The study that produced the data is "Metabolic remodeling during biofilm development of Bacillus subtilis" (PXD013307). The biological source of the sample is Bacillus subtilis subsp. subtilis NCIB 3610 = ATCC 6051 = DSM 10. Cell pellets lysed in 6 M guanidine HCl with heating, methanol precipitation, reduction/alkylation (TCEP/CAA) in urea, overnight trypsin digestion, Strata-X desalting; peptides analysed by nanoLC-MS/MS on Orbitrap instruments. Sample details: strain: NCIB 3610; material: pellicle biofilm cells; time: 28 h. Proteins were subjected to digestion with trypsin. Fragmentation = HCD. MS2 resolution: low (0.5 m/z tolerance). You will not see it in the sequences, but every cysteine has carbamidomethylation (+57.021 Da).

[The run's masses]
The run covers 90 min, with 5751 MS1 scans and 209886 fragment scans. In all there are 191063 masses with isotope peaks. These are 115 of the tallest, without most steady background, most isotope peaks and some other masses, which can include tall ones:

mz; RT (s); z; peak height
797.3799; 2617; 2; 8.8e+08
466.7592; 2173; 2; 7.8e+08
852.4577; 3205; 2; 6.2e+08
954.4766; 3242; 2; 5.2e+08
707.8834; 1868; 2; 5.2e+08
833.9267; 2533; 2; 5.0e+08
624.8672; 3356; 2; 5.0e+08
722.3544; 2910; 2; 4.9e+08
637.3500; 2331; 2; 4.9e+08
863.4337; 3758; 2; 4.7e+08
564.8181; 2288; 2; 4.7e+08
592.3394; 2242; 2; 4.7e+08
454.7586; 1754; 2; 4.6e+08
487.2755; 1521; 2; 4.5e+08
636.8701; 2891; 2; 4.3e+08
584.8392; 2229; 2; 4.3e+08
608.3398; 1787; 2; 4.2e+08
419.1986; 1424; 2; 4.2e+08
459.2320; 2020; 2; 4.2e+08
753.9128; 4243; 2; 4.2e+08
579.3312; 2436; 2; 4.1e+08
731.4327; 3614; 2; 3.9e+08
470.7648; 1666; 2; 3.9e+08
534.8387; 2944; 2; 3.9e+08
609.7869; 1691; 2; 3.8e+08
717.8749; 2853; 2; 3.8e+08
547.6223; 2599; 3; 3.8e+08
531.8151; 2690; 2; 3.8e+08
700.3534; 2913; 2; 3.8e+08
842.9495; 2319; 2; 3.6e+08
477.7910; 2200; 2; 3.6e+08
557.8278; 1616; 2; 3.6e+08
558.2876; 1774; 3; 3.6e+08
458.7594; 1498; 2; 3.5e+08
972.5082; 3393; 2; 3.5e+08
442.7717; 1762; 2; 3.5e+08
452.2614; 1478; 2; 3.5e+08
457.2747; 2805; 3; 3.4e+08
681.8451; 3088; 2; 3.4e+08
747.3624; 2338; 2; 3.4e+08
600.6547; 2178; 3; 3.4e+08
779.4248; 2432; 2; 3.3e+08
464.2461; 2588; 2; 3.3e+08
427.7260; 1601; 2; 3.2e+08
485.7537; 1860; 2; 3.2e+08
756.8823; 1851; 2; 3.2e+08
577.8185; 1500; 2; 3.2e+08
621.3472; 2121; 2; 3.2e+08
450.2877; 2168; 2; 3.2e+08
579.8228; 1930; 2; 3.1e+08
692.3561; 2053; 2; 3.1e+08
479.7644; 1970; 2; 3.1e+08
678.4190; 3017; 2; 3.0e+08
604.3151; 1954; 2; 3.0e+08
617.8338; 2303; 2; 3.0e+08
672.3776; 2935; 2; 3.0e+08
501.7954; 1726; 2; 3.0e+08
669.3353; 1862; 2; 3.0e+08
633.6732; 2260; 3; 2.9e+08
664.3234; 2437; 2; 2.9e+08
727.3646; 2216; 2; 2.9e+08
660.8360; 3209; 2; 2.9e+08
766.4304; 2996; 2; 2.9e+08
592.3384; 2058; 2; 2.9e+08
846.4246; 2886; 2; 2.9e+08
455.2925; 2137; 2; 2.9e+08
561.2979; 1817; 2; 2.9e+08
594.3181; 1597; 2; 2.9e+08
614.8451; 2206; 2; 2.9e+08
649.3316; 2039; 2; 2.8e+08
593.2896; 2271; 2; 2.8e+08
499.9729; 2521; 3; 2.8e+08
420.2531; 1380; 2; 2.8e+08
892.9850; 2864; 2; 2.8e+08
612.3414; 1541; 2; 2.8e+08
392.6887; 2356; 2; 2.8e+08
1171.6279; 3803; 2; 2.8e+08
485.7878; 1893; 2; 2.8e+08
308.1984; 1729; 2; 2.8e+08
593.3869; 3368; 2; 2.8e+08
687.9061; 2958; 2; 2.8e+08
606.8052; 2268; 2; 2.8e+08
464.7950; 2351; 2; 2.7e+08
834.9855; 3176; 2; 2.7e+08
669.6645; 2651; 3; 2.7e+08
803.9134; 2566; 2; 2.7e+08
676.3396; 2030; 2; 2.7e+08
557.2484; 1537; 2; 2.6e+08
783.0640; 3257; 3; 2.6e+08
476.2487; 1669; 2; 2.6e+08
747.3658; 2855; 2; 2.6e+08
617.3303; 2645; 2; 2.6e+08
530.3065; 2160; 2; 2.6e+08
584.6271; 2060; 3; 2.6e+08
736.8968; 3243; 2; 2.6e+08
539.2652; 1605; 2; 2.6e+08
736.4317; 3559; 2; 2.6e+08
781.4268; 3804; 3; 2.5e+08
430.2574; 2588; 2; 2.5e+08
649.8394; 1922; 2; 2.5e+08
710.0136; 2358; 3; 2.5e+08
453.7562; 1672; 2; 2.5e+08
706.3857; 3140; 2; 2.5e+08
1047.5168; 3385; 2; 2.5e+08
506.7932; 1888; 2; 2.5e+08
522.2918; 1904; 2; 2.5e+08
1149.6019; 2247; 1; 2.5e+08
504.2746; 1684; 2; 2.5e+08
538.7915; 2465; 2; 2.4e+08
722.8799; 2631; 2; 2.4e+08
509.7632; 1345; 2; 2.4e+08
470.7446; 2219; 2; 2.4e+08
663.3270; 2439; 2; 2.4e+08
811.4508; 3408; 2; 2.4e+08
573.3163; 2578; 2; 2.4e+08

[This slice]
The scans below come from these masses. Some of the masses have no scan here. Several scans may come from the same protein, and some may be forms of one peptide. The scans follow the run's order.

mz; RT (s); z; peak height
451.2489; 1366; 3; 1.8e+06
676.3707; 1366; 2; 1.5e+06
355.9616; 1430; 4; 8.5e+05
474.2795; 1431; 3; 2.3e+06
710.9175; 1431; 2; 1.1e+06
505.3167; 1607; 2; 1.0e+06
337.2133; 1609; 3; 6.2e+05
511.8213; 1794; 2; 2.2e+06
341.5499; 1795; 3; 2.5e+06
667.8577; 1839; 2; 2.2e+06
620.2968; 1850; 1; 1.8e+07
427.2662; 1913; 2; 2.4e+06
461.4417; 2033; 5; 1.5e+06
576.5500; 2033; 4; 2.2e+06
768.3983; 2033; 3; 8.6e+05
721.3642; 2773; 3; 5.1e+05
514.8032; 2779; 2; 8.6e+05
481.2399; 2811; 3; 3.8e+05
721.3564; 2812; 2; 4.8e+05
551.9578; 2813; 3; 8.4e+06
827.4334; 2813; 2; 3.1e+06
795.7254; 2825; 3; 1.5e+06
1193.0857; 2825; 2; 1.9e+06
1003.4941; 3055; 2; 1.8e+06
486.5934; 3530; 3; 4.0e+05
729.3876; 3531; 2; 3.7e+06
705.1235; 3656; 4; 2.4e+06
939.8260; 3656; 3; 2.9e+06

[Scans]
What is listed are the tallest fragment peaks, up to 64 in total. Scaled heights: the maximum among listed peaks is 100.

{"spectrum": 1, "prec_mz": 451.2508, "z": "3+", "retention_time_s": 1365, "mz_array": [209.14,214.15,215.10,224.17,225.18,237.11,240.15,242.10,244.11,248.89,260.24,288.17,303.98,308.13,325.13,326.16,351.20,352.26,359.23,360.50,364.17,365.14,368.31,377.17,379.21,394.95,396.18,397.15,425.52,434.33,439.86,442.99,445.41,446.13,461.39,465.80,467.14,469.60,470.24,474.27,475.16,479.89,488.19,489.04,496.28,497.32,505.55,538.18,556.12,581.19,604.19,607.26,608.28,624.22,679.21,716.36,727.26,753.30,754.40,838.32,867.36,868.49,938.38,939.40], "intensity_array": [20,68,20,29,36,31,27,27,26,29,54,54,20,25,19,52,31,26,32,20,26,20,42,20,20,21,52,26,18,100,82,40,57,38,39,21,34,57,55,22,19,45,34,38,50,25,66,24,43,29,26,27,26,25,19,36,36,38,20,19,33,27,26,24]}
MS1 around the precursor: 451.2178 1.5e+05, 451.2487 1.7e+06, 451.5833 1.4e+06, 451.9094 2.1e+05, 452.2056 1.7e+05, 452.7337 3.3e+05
Interpretation: QLTAANEQHVIK 0.99
Ion assignments:
434.33: y_7++
214.15: a_2
505.55: y_9++
469.60: y_8++
445.41: prec-H2O+++
260.24: y_2
496.28: y_4
556.12: y_10++
753.30: y_6
867.36: y_7
359.23: y_3
224.17: b_2-H2O
248.89: y_4++
242.10: b_2
607.26: y_5-NH3
938.38: y_8
624.22: y_5
377.17: y_6++
754.40: y_6 13C
325.13: b_3-H2O

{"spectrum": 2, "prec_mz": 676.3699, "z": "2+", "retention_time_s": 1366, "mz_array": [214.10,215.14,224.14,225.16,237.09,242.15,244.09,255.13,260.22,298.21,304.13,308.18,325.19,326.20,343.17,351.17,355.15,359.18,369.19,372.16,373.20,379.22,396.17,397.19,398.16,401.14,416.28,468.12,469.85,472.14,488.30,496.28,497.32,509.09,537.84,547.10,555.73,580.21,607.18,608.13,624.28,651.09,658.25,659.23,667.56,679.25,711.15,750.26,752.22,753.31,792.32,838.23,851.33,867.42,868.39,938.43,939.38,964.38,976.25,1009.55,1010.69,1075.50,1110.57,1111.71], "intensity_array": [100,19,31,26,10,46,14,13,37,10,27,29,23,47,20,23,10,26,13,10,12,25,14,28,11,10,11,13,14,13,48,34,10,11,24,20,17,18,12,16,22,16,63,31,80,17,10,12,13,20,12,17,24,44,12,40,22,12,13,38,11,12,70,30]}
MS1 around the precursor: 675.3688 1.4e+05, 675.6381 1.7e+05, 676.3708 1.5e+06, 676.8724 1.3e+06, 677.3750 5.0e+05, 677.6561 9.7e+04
The same neutral mass as scan 1, at another charge and at about the same time. Shared peaks include that scan's y_3, y_4, y_5, y_6, y_7, y_8, y_8++ and y_10++.
Interpretation: QLTAANEQHVIK 0.99
Ion assignments:
214.10: a_2
667.56: prec-H2O++
1110.57: y_10
326.20: b_3-NH3
242.15: b_2
867.42: y_7
938.43: y_8
1009.55: y_9
260.22: y_2
496.28: y_4
224.14: b_2-H2O
1111.71: y_10 13C
397.19: b_4-NH3
359.18: y_3
325.19: b_3-H2O
624.28: y_5
939.38: y_8 13C
753.31: y_6
343.17: b_3
555.73: y_10++
396.17: b_4-H2O
469.85: y_8++
468.12: b_5-NH3
1075.50: b_10-NH3
868.39: y_7 13C
1010.69: y_9 13C
497.32: y_4 13C

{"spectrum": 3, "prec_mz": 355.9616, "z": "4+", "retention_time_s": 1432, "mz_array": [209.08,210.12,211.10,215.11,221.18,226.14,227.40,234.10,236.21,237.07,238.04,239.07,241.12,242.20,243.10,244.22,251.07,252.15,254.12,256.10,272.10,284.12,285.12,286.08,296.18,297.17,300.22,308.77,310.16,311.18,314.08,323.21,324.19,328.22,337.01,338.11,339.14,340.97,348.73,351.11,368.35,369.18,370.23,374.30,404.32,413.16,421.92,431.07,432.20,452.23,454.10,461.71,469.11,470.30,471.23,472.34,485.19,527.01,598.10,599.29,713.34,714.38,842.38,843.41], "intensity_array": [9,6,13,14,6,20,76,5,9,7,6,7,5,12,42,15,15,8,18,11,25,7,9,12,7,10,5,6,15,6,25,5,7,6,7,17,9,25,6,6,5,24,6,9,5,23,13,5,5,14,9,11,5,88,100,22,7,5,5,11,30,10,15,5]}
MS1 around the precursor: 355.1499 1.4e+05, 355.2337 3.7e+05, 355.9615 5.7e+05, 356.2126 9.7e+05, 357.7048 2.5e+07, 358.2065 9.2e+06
Interpretation: SALPIPENKPAKR 0.99
Ion assignments:
471.23: y_4
470.30: y_8++
713.34: y_6
314.08: y_8+++
272.10: b_3
369.18: b_4
472.34: y_4 13C
254.12: b_3-H2O
842.38: y_7
286.08: y_2-NH3
599.29: y_5
714.38: y_6 13C
236.21: y_4++
374.30: y_3
285.12: y_2-H2O
351.11: b_4-H2O
370.23: b_4 13C
300.22: y_5++
843.41: y_7 13C

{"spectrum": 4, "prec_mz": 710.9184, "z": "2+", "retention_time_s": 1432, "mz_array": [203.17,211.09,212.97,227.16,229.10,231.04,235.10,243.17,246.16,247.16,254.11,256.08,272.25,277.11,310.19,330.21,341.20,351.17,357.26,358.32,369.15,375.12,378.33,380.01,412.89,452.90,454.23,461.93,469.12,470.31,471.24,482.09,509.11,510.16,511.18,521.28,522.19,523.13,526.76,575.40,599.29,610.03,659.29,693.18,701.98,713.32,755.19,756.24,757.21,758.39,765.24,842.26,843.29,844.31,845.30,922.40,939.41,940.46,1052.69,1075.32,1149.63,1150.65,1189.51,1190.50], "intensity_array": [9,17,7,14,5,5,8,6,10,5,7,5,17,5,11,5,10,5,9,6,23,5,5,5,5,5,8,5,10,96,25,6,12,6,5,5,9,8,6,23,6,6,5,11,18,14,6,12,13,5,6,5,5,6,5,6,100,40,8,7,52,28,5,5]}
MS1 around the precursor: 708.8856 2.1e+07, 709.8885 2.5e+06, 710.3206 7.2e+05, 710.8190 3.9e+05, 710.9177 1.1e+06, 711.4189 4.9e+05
Same neutral mass as scan 3, in a different charge state and at about the same time. Shared peaks include that scan's b_3, b_4, y_4, y_5, y_6 and y_8++.
Interpretation: SALPIPENKPAKR 0.99
Ion assignments:
939.41: y_8
470.31: y_8++
1149.63: y_10
940.46: y_8 13C
1150.65: y_10 13C
471.24: y_4
369.15: b_4
575.40: y_10++
701.98: prec-H2O++
272.25: b_3
713.32: y_6
341.20: a_4
357.26: y_6++ or y_3-NH3
1052.69: y_9
254.11: b_3-H2O
526.76: y_9++
599.29: y_5
351.17: b_4-H2O

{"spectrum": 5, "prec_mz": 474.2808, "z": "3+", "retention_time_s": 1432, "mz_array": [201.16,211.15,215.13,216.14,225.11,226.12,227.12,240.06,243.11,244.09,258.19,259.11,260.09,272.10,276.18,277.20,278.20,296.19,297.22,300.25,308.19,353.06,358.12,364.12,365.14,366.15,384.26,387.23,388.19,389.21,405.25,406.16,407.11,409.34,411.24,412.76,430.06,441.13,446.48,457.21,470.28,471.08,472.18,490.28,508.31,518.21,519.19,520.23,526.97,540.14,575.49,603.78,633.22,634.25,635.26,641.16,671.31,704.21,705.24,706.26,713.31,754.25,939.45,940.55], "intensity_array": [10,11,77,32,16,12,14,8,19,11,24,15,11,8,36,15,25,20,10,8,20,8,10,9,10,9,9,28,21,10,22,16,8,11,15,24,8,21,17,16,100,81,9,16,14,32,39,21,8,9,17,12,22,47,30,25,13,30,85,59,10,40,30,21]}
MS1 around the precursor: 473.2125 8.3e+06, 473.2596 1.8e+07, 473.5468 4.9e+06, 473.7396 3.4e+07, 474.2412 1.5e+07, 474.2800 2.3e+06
The same neutral mass as scan 4, at another charge and at about the same time. Shared peaks include scan 4's b_3, y_6, y_8, y_8++, y_9++ and y_10++.
Interpretation: SALPIPENKPAKR 0.98
Ion assignments:
470.28: y_8++
939.45: y_8
940.55: y_8 13C
575.49: y_10++
713.31: y_6
272.10: b_3
526.97: y_9++
300.25: y_5++

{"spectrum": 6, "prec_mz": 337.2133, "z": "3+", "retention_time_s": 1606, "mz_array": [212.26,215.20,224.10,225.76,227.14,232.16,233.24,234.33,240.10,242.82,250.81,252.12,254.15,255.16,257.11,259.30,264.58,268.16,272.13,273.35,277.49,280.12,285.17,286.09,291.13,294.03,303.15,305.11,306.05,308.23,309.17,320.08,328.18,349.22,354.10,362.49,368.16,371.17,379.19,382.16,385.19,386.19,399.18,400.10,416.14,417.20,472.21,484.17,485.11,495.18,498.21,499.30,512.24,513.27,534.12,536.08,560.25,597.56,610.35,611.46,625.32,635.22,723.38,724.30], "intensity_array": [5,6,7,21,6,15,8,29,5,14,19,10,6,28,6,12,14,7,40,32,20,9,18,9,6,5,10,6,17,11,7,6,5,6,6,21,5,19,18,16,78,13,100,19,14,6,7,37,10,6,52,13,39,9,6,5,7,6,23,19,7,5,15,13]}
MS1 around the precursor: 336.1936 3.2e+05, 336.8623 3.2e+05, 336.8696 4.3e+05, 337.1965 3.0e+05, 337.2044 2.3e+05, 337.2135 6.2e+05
Interpretation: RQNIILPR 0.99
Ion assignments:
399.18: b_3
385.19: y_3
498.21: y_4
272.13: y_2
512.24: b_4
400.10: b_3 13C
371.17: a_3
285.17: b_2
382.16: b_3-NH3
386.19: y_3 13C
499.30: y_4 13C
513.27: b_4 13C
625.32: b_5
254.15: y_2-H2O
368.16: y_3-NH3

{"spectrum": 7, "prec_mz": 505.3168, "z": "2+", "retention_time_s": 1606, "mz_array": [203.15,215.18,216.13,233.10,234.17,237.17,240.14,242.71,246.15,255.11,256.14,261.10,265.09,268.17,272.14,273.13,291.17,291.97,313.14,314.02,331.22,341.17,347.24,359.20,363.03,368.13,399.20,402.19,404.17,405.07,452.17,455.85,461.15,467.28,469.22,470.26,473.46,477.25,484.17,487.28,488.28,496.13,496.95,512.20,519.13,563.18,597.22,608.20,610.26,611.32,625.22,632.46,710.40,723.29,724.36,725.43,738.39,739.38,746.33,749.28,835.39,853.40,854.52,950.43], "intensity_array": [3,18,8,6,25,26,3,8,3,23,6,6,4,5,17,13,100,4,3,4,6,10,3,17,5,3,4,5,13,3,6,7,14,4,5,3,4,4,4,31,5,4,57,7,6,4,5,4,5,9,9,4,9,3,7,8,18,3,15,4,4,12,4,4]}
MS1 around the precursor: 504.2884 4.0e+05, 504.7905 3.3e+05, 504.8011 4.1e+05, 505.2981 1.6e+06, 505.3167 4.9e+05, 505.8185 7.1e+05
Same neutral mass as scan 6, in a different charge state and at about the same time. Shared peaks include that scan's b_3, b_4, b_5 and y_2.
Interpretation: RQNIILPR 0.99
Ion assignments:
255.11: y_2-NH3
738.39: b_6
272.14: y_2
853.40: y_7
625.22: b_5
611.32: y_5
710.40: a_6
725.43: y_6
512.20: b_4
268.17: b_2-NH3
484.17: a_4
854.52: y_7 13C
608.20: b_5-NH3
835.39: b_7
399.20: b_3
368.13: y_3-NH3
739.38: b_6 13C

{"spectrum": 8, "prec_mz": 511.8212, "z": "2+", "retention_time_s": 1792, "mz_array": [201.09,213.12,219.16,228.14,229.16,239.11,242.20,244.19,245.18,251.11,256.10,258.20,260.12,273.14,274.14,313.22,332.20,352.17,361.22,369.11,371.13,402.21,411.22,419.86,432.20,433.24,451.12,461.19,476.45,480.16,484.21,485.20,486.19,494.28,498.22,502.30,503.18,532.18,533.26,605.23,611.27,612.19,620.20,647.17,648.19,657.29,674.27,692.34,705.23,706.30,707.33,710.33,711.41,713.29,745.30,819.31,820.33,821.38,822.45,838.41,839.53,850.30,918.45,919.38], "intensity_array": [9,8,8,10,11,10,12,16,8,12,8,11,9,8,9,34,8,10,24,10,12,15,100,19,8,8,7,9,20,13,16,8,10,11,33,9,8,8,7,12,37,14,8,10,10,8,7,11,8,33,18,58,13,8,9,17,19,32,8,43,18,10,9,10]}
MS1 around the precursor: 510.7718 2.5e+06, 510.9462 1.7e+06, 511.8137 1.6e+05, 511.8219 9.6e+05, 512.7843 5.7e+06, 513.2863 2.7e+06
Interpretation: ALQVIHTLK 0.99
Ion assignments:
710.33: y_6
838.41: y_7
611.27: y_5
313.22: b_3
498.22: y_4
821.38: y_7-NH3
361.22: y_3
476.45: y_8++
419.86: y_7++
839.53: y_7 13C
612.19: y_5 13C
711.41: y_6 13C
242.20: y_2-H2O
692.34: y_6-H2O
260.12: y_2
745.30: b_7-H2O
822.45: y_7-NH3 13C

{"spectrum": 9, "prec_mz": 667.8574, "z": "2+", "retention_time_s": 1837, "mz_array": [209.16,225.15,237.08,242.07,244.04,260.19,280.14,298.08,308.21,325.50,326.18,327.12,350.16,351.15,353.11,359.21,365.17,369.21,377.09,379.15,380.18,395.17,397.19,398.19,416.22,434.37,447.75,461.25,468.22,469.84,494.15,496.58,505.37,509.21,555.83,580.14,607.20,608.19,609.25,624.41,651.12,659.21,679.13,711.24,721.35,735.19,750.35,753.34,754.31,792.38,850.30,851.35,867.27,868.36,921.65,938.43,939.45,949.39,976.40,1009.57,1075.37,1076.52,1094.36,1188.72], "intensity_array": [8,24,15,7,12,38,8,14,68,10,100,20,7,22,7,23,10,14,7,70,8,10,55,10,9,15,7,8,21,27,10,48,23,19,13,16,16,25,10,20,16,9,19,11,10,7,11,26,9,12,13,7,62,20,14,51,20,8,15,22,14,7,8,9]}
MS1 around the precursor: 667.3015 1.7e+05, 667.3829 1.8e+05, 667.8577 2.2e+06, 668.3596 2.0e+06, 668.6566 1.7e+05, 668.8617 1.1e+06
Relative to scan 2, this peptide measures about 17.03 Da lighter. Recurring here: that scan's y_3, y_5, y_6, y_7, y_8, y_8++, y_9 and y_10++. Moved by the same mass: that scan's b_2 to 225.15, b_3 to 326.18.
Interpretation: (pyro)-QLTAANEQHVIK 0.99
Ion assignments:
326.18: b_3
379.15: b_4-H2O
308.21: b_3-H2O
867.27: y_7
397.19: b_4
938.43: y_8
260.19: y_2
469.84: y_8++
753.34: y_6
225.15: b_2
359.21: y_3
505.37: y_9++
1009.57: y_9
468.22: b_5
624.41: y_5
868.36: y_7 13C
939.45: y_8 13C
434.37: y_7++
976.40: b_9
298.08: a_3
369.21: a_4
1075.37: b_10
555.83: y_10++
711.24: b_7
398.19: b_4 13C
754.31: y_6 13C
1188.72: b_11
1076.52: b_10 13C
377.09: y_6++
242.07: y_2-H2O

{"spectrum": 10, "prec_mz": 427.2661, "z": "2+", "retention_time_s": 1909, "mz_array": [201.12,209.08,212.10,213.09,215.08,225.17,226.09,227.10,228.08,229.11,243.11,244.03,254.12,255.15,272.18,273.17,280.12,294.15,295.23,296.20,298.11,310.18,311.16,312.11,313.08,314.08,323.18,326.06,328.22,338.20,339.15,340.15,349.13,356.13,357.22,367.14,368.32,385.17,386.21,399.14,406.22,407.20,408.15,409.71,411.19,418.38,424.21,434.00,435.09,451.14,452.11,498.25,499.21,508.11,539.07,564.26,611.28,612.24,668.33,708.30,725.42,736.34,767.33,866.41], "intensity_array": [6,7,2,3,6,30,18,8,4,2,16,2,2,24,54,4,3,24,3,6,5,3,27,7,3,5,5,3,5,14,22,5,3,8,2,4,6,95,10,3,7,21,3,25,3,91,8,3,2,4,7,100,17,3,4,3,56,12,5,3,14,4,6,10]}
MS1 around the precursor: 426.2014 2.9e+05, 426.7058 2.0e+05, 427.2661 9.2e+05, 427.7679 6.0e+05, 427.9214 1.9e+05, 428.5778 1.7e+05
Relative to scan 6, this peptide measures about 156.10 Da lighter. Recurring here: scan 6's y_2, y_3 and y_4. Shifted by that mass: that scan's b_3 to 243.11 (b_2 here), b_4 to 356.13 (b_3 here).
Interpretation: QNIILPR 0.99
Ion assignments:
498.25: y_4
385.17: y_3
418.38: prec-H2O++
611.28: y_5
272.18: y_2
225.17: b_2-H2O
255.15: y_2-NH3
339.15: b_3-NH3
499.21: y_4 13C
243.11: b_2
725.42: y_6
338.20: b_3-H2O
612.24: y_5 13C
386.21: y_3 13C
356.13: b_3
452.11: b_4-NH3
215.08: a_2
328.22: a_3
451.14: b_4-H2O
564.26: b_5-H2O
254.12: y_2-H2O
357.22: b_3 13C

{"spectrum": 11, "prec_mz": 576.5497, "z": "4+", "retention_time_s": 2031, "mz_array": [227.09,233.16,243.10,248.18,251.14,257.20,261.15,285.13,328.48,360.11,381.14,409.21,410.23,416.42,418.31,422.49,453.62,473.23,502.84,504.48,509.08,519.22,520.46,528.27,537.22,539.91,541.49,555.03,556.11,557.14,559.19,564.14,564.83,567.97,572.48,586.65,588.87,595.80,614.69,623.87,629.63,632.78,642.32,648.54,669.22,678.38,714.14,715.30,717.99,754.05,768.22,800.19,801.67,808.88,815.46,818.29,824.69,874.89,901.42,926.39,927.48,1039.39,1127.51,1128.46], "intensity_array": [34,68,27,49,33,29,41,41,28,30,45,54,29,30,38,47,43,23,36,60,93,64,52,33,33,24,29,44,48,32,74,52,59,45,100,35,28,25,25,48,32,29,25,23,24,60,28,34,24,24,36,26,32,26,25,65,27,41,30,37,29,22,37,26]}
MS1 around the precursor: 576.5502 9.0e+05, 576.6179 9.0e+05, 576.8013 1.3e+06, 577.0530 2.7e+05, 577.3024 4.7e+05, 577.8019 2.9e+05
Interpretation: ASIHFIEAGIHPETSGHTGLTK 0.99
Ion assignments:
818.29: y_16++
519.22: y_5
409.21: b_4
564.14: y_11++
248.18: y_2
556.11: b_5
422.49: y_12+++
874.89: y_17++
418.31: y_4
926.39: b_9
1127.51: y_11
502.84: y_15+++
901.42: y_9
632.78: y_12++
588.87: b_11++
824.69: b_16++
808.88: y_16-H2O++
1128.46: y_11 13C
800.19: y_8
595.80: b_17+++
815.46: b_16-H2O++
717.99: y_14++
669.22: b_6
648.54: b_19+++
1039.39: b_10

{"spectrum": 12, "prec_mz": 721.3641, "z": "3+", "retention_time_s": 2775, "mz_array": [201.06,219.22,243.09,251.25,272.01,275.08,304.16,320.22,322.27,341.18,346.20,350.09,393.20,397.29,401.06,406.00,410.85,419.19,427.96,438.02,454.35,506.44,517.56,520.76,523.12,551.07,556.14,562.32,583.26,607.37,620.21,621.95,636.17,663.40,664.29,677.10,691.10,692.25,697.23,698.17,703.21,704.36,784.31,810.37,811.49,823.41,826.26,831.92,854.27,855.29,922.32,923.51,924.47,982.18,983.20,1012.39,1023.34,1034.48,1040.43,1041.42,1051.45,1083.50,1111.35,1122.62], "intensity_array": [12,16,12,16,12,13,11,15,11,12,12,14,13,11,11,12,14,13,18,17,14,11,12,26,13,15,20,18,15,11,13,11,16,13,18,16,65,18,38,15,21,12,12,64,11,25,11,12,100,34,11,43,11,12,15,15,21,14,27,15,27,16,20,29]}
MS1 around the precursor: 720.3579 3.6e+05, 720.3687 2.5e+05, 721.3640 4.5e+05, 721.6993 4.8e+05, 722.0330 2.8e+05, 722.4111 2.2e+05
Interpretation: RNYQEYWAQLLNEGHIK 0.99
Ion assignments:
854.27: b_6
691.10: b_5
810.37: y_7
923.51: y_8
697.23: y_6
855.29: b_6 13C
1122.62: y_10
1040.43: b_7
1051.45: y_9
520.76: b_7++
1023.34: b_7-NH3
1111.35: b_8
556.14: b_8++
692.25: b_5 13C
677.10: b_10++
1041.42: b_7 13C
583.26: y_5
698.17: y_6 13C
454.35: y_4
620.21: b_9++
243.09: a_2 or y_2-NH3
346.20: b_5++
811.49: y_7 13C
397.29: y_3
924.47: y_8 13C

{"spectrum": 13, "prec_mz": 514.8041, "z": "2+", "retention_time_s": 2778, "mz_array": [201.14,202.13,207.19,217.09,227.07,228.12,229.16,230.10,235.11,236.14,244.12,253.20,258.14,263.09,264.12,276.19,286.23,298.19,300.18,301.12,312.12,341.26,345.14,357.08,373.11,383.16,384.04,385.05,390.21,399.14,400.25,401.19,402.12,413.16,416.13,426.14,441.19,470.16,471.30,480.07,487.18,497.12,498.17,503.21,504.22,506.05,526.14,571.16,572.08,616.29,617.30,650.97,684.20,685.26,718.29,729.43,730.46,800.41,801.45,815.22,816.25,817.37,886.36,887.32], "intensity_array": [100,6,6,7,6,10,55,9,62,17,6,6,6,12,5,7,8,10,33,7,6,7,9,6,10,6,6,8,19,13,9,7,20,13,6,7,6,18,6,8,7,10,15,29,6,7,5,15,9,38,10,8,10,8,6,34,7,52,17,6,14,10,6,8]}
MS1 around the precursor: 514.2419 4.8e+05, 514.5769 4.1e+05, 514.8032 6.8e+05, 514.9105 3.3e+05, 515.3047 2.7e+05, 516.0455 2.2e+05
Interpretation: DLALLLNEK 0.95
Ion assignments:
201.14: a_2
229.16: b_2
800.41: y_7
616.29: y_5
729.43: y_6
300.18: b_3
503.21: y_4
390.21: y_3
801.45: y_7 13C
413.16: b_4
617.30: y_5 13C
373.11: y_3-NH3
276.19: y_2
730.46: y_6 13C
258.14: y_2-H2O
504.22: y_4 13C
526.14: b_5

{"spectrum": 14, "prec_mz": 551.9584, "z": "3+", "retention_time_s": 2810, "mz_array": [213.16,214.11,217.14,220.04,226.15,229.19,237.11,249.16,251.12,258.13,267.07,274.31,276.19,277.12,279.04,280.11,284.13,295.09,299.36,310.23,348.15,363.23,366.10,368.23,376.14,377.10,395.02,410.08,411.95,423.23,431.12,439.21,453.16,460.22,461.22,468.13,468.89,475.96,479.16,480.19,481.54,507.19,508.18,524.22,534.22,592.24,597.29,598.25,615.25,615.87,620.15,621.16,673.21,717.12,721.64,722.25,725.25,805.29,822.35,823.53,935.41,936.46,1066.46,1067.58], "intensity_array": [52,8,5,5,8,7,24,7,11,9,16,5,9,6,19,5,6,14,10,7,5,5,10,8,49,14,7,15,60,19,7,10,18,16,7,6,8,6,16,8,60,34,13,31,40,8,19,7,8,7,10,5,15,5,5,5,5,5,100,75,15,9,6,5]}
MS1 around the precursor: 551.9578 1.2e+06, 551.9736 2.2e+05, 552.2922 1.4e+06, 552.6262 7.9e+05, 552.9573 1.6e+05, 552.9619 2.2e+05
Interpretation: VLPDYMIPQHWVR 0.99
Ion assignments:
822.35: y_6
481.54: y_11+++
411.95: y_6++
213.16: b_2
534.22: y_8++
597.29: y_4
460.22: y_3
673.21: y_10++
935.41: y_7
299.36: y_4++
936.46: y_7 13C
615.25: y_9++
310.23: b_3
598.25: y_4 13C
468.13: y_7++
1066.46: y_8
363.23: y_5++
725.25: y_5

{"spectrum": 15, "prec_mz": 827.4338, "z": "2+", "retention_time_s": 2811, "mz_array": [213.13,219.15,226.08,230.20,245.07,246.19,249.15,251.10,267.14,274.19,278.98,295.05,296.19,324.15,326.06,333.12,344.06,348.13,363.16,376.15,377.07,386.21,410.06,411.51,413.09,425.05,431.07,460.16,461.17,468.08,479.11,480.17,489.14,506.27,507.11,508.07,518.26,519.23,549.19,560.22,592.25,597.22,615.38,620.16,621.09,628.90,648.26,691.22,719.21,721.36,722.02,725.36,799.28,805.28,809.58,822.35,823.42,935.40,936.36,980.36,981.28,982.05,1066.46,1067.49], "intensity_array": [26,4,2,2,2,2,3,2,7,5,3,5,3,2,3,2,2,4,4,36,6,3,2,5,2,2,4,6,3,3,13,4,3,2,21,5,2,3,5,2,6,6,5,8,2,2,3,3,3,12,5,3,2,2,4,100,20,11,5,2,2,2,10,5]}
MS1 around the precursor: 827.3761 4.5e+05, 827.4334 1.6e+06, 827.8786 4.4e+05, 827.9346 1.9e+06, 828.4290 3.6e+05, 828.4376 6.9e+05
Same neutral mass as scan 14, in a different charge state and at about the same time. Shared peaks include scan 14's b_2, y_3, y_4, y_5, y_6, y_7 and y_8.
Interpretation: VLPDYMIPQHWVR 0.99
Ion assignments:
822.35: y_6
213.13: b_2
823.42: y_6 13C
721.36: y_11++
935.40: y_7
1066.46: y_8
597.22: y_4
460.16: y_3
274.19: y_2
1067.49: y_8 13C
936.36: y_7 13C
725.36: y_5
719.21: b_6
805.28: y_6-NH3
560.22: a_5

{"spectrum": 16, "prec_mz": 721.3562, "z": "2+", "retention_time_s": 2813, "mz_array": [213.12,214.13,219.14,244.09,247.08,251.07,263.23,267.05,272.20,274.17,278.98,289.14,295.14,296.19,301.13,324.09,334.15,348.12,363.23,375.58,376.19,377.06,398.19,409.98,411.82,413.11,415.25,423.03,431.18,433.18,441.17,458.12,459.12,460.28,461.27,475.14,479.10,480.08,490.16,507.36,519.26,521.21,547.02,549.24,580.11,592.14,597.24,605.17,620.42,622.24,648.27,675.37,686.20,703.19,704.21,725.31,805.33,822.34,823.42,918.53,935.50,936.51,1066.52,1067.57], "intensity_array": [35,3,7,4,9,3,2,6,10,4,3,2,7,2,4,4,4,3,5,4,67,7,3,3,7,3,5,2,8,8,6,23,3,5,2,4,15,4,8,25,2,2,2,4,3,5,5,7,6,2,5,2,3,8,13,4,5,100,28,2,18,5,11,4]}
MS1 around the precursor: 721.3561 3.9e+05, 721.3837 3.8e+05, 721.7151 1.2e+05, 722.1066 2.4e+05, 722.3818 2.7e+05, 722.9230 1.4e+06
Relative to scan 15, the neutral mass is about 212.16 Da lighter. The two peak together, so the shorter may have broken off the longer in the ion source. Recurring here: scan 15's y_2, y_3, y_4, y_5, y_6, y_7 and y_8. Shifted by that mass: that scan's b_6 to 507.36 (b_4 here).
Interpretation: PDYMIPQHWVR 0.99
Ion assignments:
822.34: y_6
376.19: b_3
213.12: b_2
823.42: y_6 13C
507.36: b_4
935.50: y_7
479.10: a_4
1066.52: y_8
377.06: b_3 13C
620.42: b_5
460.28: y_3
936.51: y_7 13C
597.24: y_4
274.17: y_2
1067.57: y_8 13C
725.31: y_5
348.12: a_3
918.53: y_7-NH3

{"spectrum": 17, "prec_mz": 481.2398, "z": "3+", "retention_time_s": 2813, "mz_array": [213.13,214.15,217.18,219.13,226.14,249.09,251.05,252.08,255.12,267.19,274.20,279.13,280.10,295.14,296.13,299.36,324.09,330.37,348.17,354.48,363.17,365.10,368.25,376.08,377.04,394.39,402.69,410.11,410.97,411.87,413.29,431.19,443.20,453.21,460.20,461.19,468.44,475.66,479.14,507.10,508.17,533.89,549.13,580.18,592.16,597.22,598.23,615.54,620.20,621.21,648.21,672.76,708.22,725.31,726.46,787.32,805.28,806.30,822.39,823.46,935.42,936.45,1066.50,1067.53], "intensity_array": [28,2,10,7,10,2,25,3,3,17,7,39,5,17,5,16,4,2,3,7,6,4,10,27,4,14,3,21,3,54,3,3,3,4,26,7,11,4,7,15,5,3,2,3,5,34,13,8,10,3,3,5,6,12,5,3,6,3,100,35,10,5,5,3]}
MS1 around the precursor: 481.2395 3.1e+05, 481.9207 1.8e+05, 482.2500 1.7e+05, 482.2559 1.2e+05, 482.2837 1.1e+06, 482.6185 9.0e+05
The same neutral mass as scan 16, at another charge and at about the same time. Shared peaks include scan 16's b_5, y_2, y_3, y_4, y_5, y_6, y_7 and y_8.
Interpretation: PDYMIPQHWVR 0.99
Ion assignments:
822.39: y_6
411.87: y_6++
823.46: y_6 13C
597.22: y_4
213.13: b_2
376.08: b_3
460.20: y_3
299.36: y_4++
507.10: b_4
598.23: y_4 13C
725.31: y_5
468.44: y_7++
935.42: y_7
620.20: b_5
479.14: a_4
274.20: y_2
461.19: y_3 13C
363.17: y_5++
726.46: y_5 13C
672.76: y_10++
936.45: y_7 13C
508.17: b_4 13C
1066.50: y_8
377.04: b_3 13C
621.21: b_5 13C
533.89: y_8++
1067.53: y_8 13C
348.17: a_3

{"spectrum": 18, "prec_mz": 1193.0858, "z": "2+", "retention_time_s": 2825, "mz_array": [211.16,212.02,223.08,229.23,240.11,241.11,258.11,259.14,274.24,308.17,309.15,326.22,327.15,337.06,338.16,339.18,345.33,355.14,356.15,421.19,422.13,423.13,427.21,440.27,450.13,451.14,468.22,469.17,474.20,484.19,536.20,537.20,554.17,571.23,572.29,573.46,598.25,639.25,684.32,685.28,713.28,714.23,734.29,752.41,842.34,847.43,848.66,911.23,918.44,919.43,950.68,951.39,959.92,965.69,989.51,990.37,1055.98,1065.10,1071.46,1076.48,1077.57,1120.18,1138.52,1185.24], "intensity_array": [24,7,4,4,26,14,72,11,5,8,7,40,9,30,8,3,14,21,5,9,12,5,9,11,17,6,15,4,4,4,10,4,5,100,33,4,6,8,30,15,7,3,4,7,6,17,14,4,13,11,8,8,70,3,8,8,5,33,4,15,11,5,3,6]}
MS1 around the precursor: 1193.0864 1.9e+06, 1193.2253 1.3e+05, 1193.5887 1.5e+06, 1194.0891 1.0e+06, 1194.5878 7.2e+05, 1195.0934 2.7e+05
Interpretation: EQPLPIDTGNDESAAYLPEAVR 0.99
Ion assignments:
571.23: y_5
258.11: b_2
959.92: y_18++
572.29: y_5 13C
684.32: y_6
337.06: b_3-H2O
240.11: b_2-H2O
355.14: b_3
450.13: b_4-H2O
847.43: y_7
1076.48: y_10
685.28: y_6 13C
468.22: b_4
345.33: y_3
918.44: y_8
1077.57: y_10 13C
440.27: a_4
951.39: b_9
989.51: y_9
356.15: b_3 13C
274.24: y_2
554.17: y_5-NH3
469.17: b_4 13C
474.20: y_4

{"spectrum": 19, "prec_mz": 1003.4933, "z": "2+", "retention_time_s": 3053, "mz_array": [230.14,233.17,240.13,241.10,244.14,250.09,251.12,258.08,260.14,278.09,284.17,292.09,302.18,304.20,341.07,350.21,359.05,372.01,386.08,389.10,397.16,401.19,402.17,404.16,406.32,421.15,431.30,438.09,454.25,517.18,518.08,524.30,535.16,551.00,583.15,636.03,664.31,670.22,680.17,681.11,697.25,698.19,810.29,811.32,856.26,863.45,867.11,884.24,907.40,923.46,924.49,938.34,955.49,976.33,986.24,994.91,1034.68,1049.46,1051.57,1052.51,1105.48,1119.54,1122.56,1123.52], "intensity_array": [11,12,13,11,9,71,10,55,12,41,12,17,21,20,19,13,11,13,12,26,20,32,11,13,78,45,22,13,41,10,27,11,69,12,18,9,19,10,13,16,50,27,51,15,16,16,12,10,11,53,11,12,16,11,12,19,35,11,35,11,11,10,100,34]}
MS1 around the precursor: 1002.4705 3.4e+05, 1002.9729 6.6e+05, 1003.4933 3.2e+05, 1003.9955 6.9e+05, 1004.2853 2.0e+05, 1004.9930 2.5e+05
Relative to scan 12, this peptide measures about 156.10 Da lighter. Recurring here: that scan's y_3, y_4, y_5, y_6, y_7, y_8, y_9 and y_10. Shifted by that mass: that scan's b_5 to 535.16 (b_4 here), b_6 to 698.19 (b_5 here), b_7 to 884.24 (b_6 here).
Interpretation: NYQEYWAQLLNEGHIK 0.99
Ion assignments:
1122.56: y_10
250.09: a_2
535.16: b_4
923.46: y_8
810.29: y_7
697.25: y_6
278.09: b_2
454.25: y_4
1051.57: y_9
1123.52: y_10 13C
698.19: b_5
518.08: b_4-NH3
389.10: b_3-NH3
397.16: y_3
583.15: y_5
856.26: a_6
681.11: b_5-NH3
811.32: y_7 13C
680.17: b_5-H2O
938.34: b_7-NH3
260.14: y_2
1052.51: y_9 13C
924.49: y_8 13C
884.24: b_6
670.22: a_5
517.18: b_4-H2O

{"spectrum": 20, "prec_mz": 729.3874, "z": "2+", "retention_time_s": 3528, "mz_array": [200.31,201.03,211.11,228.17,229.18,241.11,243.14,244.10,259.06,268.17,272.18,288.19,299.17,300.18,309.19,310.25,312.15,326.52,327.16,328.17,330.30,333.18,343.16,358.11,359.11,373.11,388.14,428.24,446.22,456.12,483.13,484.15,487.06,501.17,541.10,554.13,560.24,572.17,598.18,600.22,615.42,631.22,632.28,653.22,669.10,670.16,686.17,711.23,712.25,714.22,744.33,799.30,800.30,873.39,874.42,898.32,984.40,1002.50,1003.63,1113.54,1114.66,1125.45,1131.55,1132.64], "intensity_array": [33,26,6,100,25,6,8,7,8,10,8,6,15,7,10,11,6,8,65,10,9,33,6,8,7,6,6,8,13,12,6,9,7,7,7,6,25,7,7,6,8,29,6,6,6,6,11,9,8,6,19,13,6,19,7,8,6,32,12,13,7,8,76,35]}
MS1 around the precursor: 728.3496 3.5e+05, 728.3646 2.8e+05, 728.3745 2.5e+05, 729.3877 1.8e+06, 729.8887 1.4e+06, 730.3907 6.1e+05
Interpretation: NLVEEELANIWK 0.99
Ion assignments:
228.17: b_2
1131.55: y_9
327.16: b_3
1132.64: y_9 13C
333.18: y_2
1002.50: y_8
631.22: y_5
560.24: y_4
744.33: y_6
873.39: y_7
299.17: a_3
446.22: y_3
1113.54: y_9-H2O
456.12: b_4
1003.63: y_8 13C
310.25: b_3-NH3
309.19: b_3-H2O
1125.45: b_10
898.32: b_8
874.42: y_7 13C
1114.66: y_9-H2O 13C
714.22: b_6
211.11: b_2-NH3
632.28: y_5 13C

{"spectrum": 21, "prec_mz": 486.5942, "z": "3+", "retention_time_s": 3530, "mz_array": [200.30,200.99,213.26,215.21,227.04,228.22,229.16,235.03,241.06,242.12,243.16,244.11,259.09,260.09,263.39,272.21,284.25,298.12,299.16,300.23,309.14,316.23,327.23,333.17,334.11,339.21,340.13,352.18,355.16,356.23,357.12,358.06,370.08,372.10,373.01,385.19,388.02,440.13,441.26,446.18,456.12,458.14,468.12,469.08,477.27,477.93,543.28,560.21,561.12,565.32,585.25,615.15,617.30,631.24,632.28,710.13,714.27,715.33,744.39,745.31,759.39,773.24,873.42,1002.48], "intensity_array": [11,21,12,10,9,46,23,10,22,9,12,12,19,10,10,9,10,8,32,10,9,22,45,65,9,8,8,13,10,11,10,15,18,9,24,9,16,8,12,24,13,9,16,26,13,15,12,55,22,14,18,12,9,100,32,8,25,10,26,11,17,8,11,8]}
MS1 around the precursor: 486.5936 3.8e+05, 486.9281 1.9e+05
The same neutral mass as scan 20, at another charge and at about the same time. The peaks in common include that scan's b_6, y_2, y_3, y_4, y_5, y_6, y_7 and y_8.
Interpretation: NLVEEELANIWK 0.99
Ion assignments:
631.24: y_5
333.17: y_2
560.21: y_4
228.22: b_2
327.23: b_3
299.16: a_3
632.28: y_5 13C
744.39: y_6
714.27: b_6
446.18: y_3
373.01: y_6++
561.12: y_4 13C
585.25: b_5
456.12: b_4
543.28: y_4-NH3
873.42: y_7
745.31: y_6 13C
715.33: b_6 13C
309.14: b_3-H2O
1002.48: y_8

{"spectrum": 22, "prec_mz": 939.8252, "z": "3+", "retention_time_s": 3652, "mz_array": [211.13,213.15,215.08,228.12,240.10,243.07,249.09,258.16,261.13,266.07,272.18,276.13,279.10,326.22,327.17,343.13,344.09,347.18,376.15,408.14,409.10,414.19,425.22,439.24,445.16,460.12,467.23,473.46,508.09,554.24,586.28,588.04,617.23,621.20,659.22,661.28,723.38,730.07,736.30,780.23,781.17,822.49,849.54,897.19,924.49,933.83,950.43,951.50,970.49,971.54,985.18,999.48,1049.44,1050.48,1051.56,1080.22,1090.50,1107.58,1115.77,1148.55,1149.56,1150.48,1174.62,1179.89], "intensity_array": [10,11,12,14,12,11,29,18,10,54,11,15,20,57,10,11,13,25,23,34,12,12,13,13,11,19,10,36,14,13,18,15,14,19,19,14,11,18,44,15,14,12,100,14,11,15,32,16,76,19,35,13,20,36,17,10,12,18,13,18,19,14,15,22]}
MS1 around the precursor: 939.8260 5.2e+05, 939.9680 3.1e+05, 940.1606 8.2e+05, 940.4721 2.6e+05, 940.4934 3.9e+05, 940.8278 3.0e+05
Interpretation: HQQNIDIPIDFLFEHPTIAQLAEK 0.99
Ion assignments:
849.54: b_7
970.49: y_9
266.07: b_2
736.30: b_6
985.18: y_17++
249.09: b_2-NH3
347.18: y_3
376.15: b_3-H2O
1179.89: b_20++
971.54: y_9 13C
621.20: b_5
460.12: y_4
659.22: y_6
1107.58: y_10
933.83: prec-H2O+++
276.13: y_2
1174.62: b_10
661.28: b_11++
508.09: b_4
1115.77: b_19++
554.24: y_10++
425.22: b_7++
822.49: y_14++
924.49: b_15++
1080.22: b_18++

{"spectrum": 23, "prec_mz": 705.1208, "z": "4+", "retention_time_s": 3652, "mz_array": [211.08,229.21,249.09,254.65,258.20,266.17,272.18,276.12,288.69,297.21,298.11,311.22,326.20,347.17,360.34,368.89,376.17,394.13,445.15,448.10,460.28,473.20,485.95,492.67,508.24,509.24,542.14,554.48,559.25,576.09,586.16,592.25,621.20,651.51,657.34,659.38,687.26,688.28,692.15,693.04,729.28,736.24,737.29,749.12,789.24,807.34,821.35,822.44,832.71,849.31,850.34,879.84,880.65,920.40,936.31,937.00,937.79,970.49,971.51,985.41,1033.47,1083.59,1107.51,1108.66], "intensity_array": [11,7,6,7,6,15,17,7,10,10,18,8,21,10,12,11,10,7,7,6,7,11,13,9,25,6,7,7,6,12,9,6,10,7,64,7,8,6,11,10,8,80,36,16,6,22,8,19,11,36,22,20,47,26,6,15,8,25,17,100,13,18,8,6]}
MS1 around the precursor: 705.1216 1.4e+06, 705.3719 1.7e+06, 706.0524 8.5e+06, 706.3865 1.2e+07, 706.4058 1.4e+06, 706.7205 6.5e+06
Same neutral mass as scan 22, in a different charge state and at about the same time. Shared peaks include that scan's y_3, y_4, y_6, y_9, y_10, y_10++, y_14++ and y_17++.
Interpretation: HQQNIDIPIDFLFEHPTIAQLAEK 0.99
Ion assignments:
985.41: y_17++
736.24: b_6
657.34: y_17+++
737.29: b_6 13C
849.31: b_7
508.24: b_4
970.49: y_9
850.34: b_7 13C
879.84: y_15++
822.44: y_14++
971.51: y_9 13C
749.12: y_13++
266.17: b_2
485.95: y_9++
368.89: b_6++
692.15: y_12++
347.17: y_3
376.17: b_3-H2O
621.20: b_5
821.35: a_7
1107.51: y_10
311.22: b_5++
460.28: y_4
276.12: y_2
659.38: y_6
394.13: b_3
554.48: y_10++
254.65: b_4++
1108.66: y_10 13C
936.31: y_16++
258.20: y_2-H2O
249.09: b_2-NH3
509.24: b_4 13C

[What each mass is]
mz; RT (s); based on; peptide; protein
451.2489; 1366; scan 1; QLTAANEQHVIK; ppsE
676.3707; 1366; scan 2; QLTAANEQHVIK; ppsE
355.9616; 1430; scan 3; SALPIPENKPAKR; ppsE
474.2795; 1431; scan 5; SALPIPENKPAKR; ppsE
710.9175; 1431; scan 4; SALPIPENKPAKR; ppsE
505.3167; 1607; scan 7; RQNIILPR; ppsE
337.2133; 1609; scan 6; RQNIILPR; ppsE
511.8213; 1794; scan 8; ALQVIHTLK; ppsE
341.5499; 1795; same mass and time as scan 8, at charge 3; ALQVIHTLK; ppsE
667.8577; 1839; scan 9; (pyro)-QLTAANEQHVIK; ppsE
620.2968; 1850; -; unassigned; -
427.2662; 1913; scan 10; QNIILPR; ppsE
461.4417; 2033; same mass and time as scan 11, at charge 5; ASIHFIEAGIHPETSGHTGLTK; ppsE
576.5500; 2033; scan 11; ASIHFIEAGIHPETSGHTGLTK; ppsE
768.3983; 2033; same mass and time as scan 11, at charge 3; ASIHFIEAGIHPETSGHTGLTK; ppsE
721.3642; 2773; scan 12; RNYQEYWAQLLNEGHIK; ppsE
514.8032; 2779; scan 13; DLALLLNEK; ppsE
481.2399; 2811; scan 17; PDYMIPQHWVR; ppsE
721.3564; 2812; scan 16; PDYMIPQHWVR; ppsE
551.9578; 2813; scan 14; VLPDYMIPQHWVR; ppsE
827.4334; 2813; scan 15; VLPDYMIPQHWVR; ppsE
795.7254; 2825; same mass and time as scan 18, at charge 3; EQPLPIDTGNDESAAYLPEAVR; ppsE
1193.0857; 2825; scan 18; EQPLPIDTGNDESAAYLPEAVR; ppsE
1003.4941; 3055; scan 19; NYQEYWAQLLNEGHIK; ppsE
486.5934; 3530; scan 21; NLVEEELANIWK; ppsE
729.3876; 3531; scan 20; NLVEEELANIWK; ppsE
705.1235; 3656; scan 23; HQQNIDIPIDFLFEHPTIAQLAEK; ppsE
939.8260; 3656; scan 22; HQQNIDIPIDFLFEHPTIAQLAEK; ppsE

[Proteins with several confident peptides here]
- Scans 1, 2, 3, 4, 5, 6, 7, 8, 9, 10, 11, 12, 13, 14, 15, 16, 17, 18, 19, 20, 21, 22 and 23: 14 peptides of Plipastatin synthase subunit E (ppsE, O31827). These scans cover residues 931-943, 958-989, 1013-1045, 1050-1061, 1085-1093, 1162-1183 and 1191-1229 of its 1279 residues.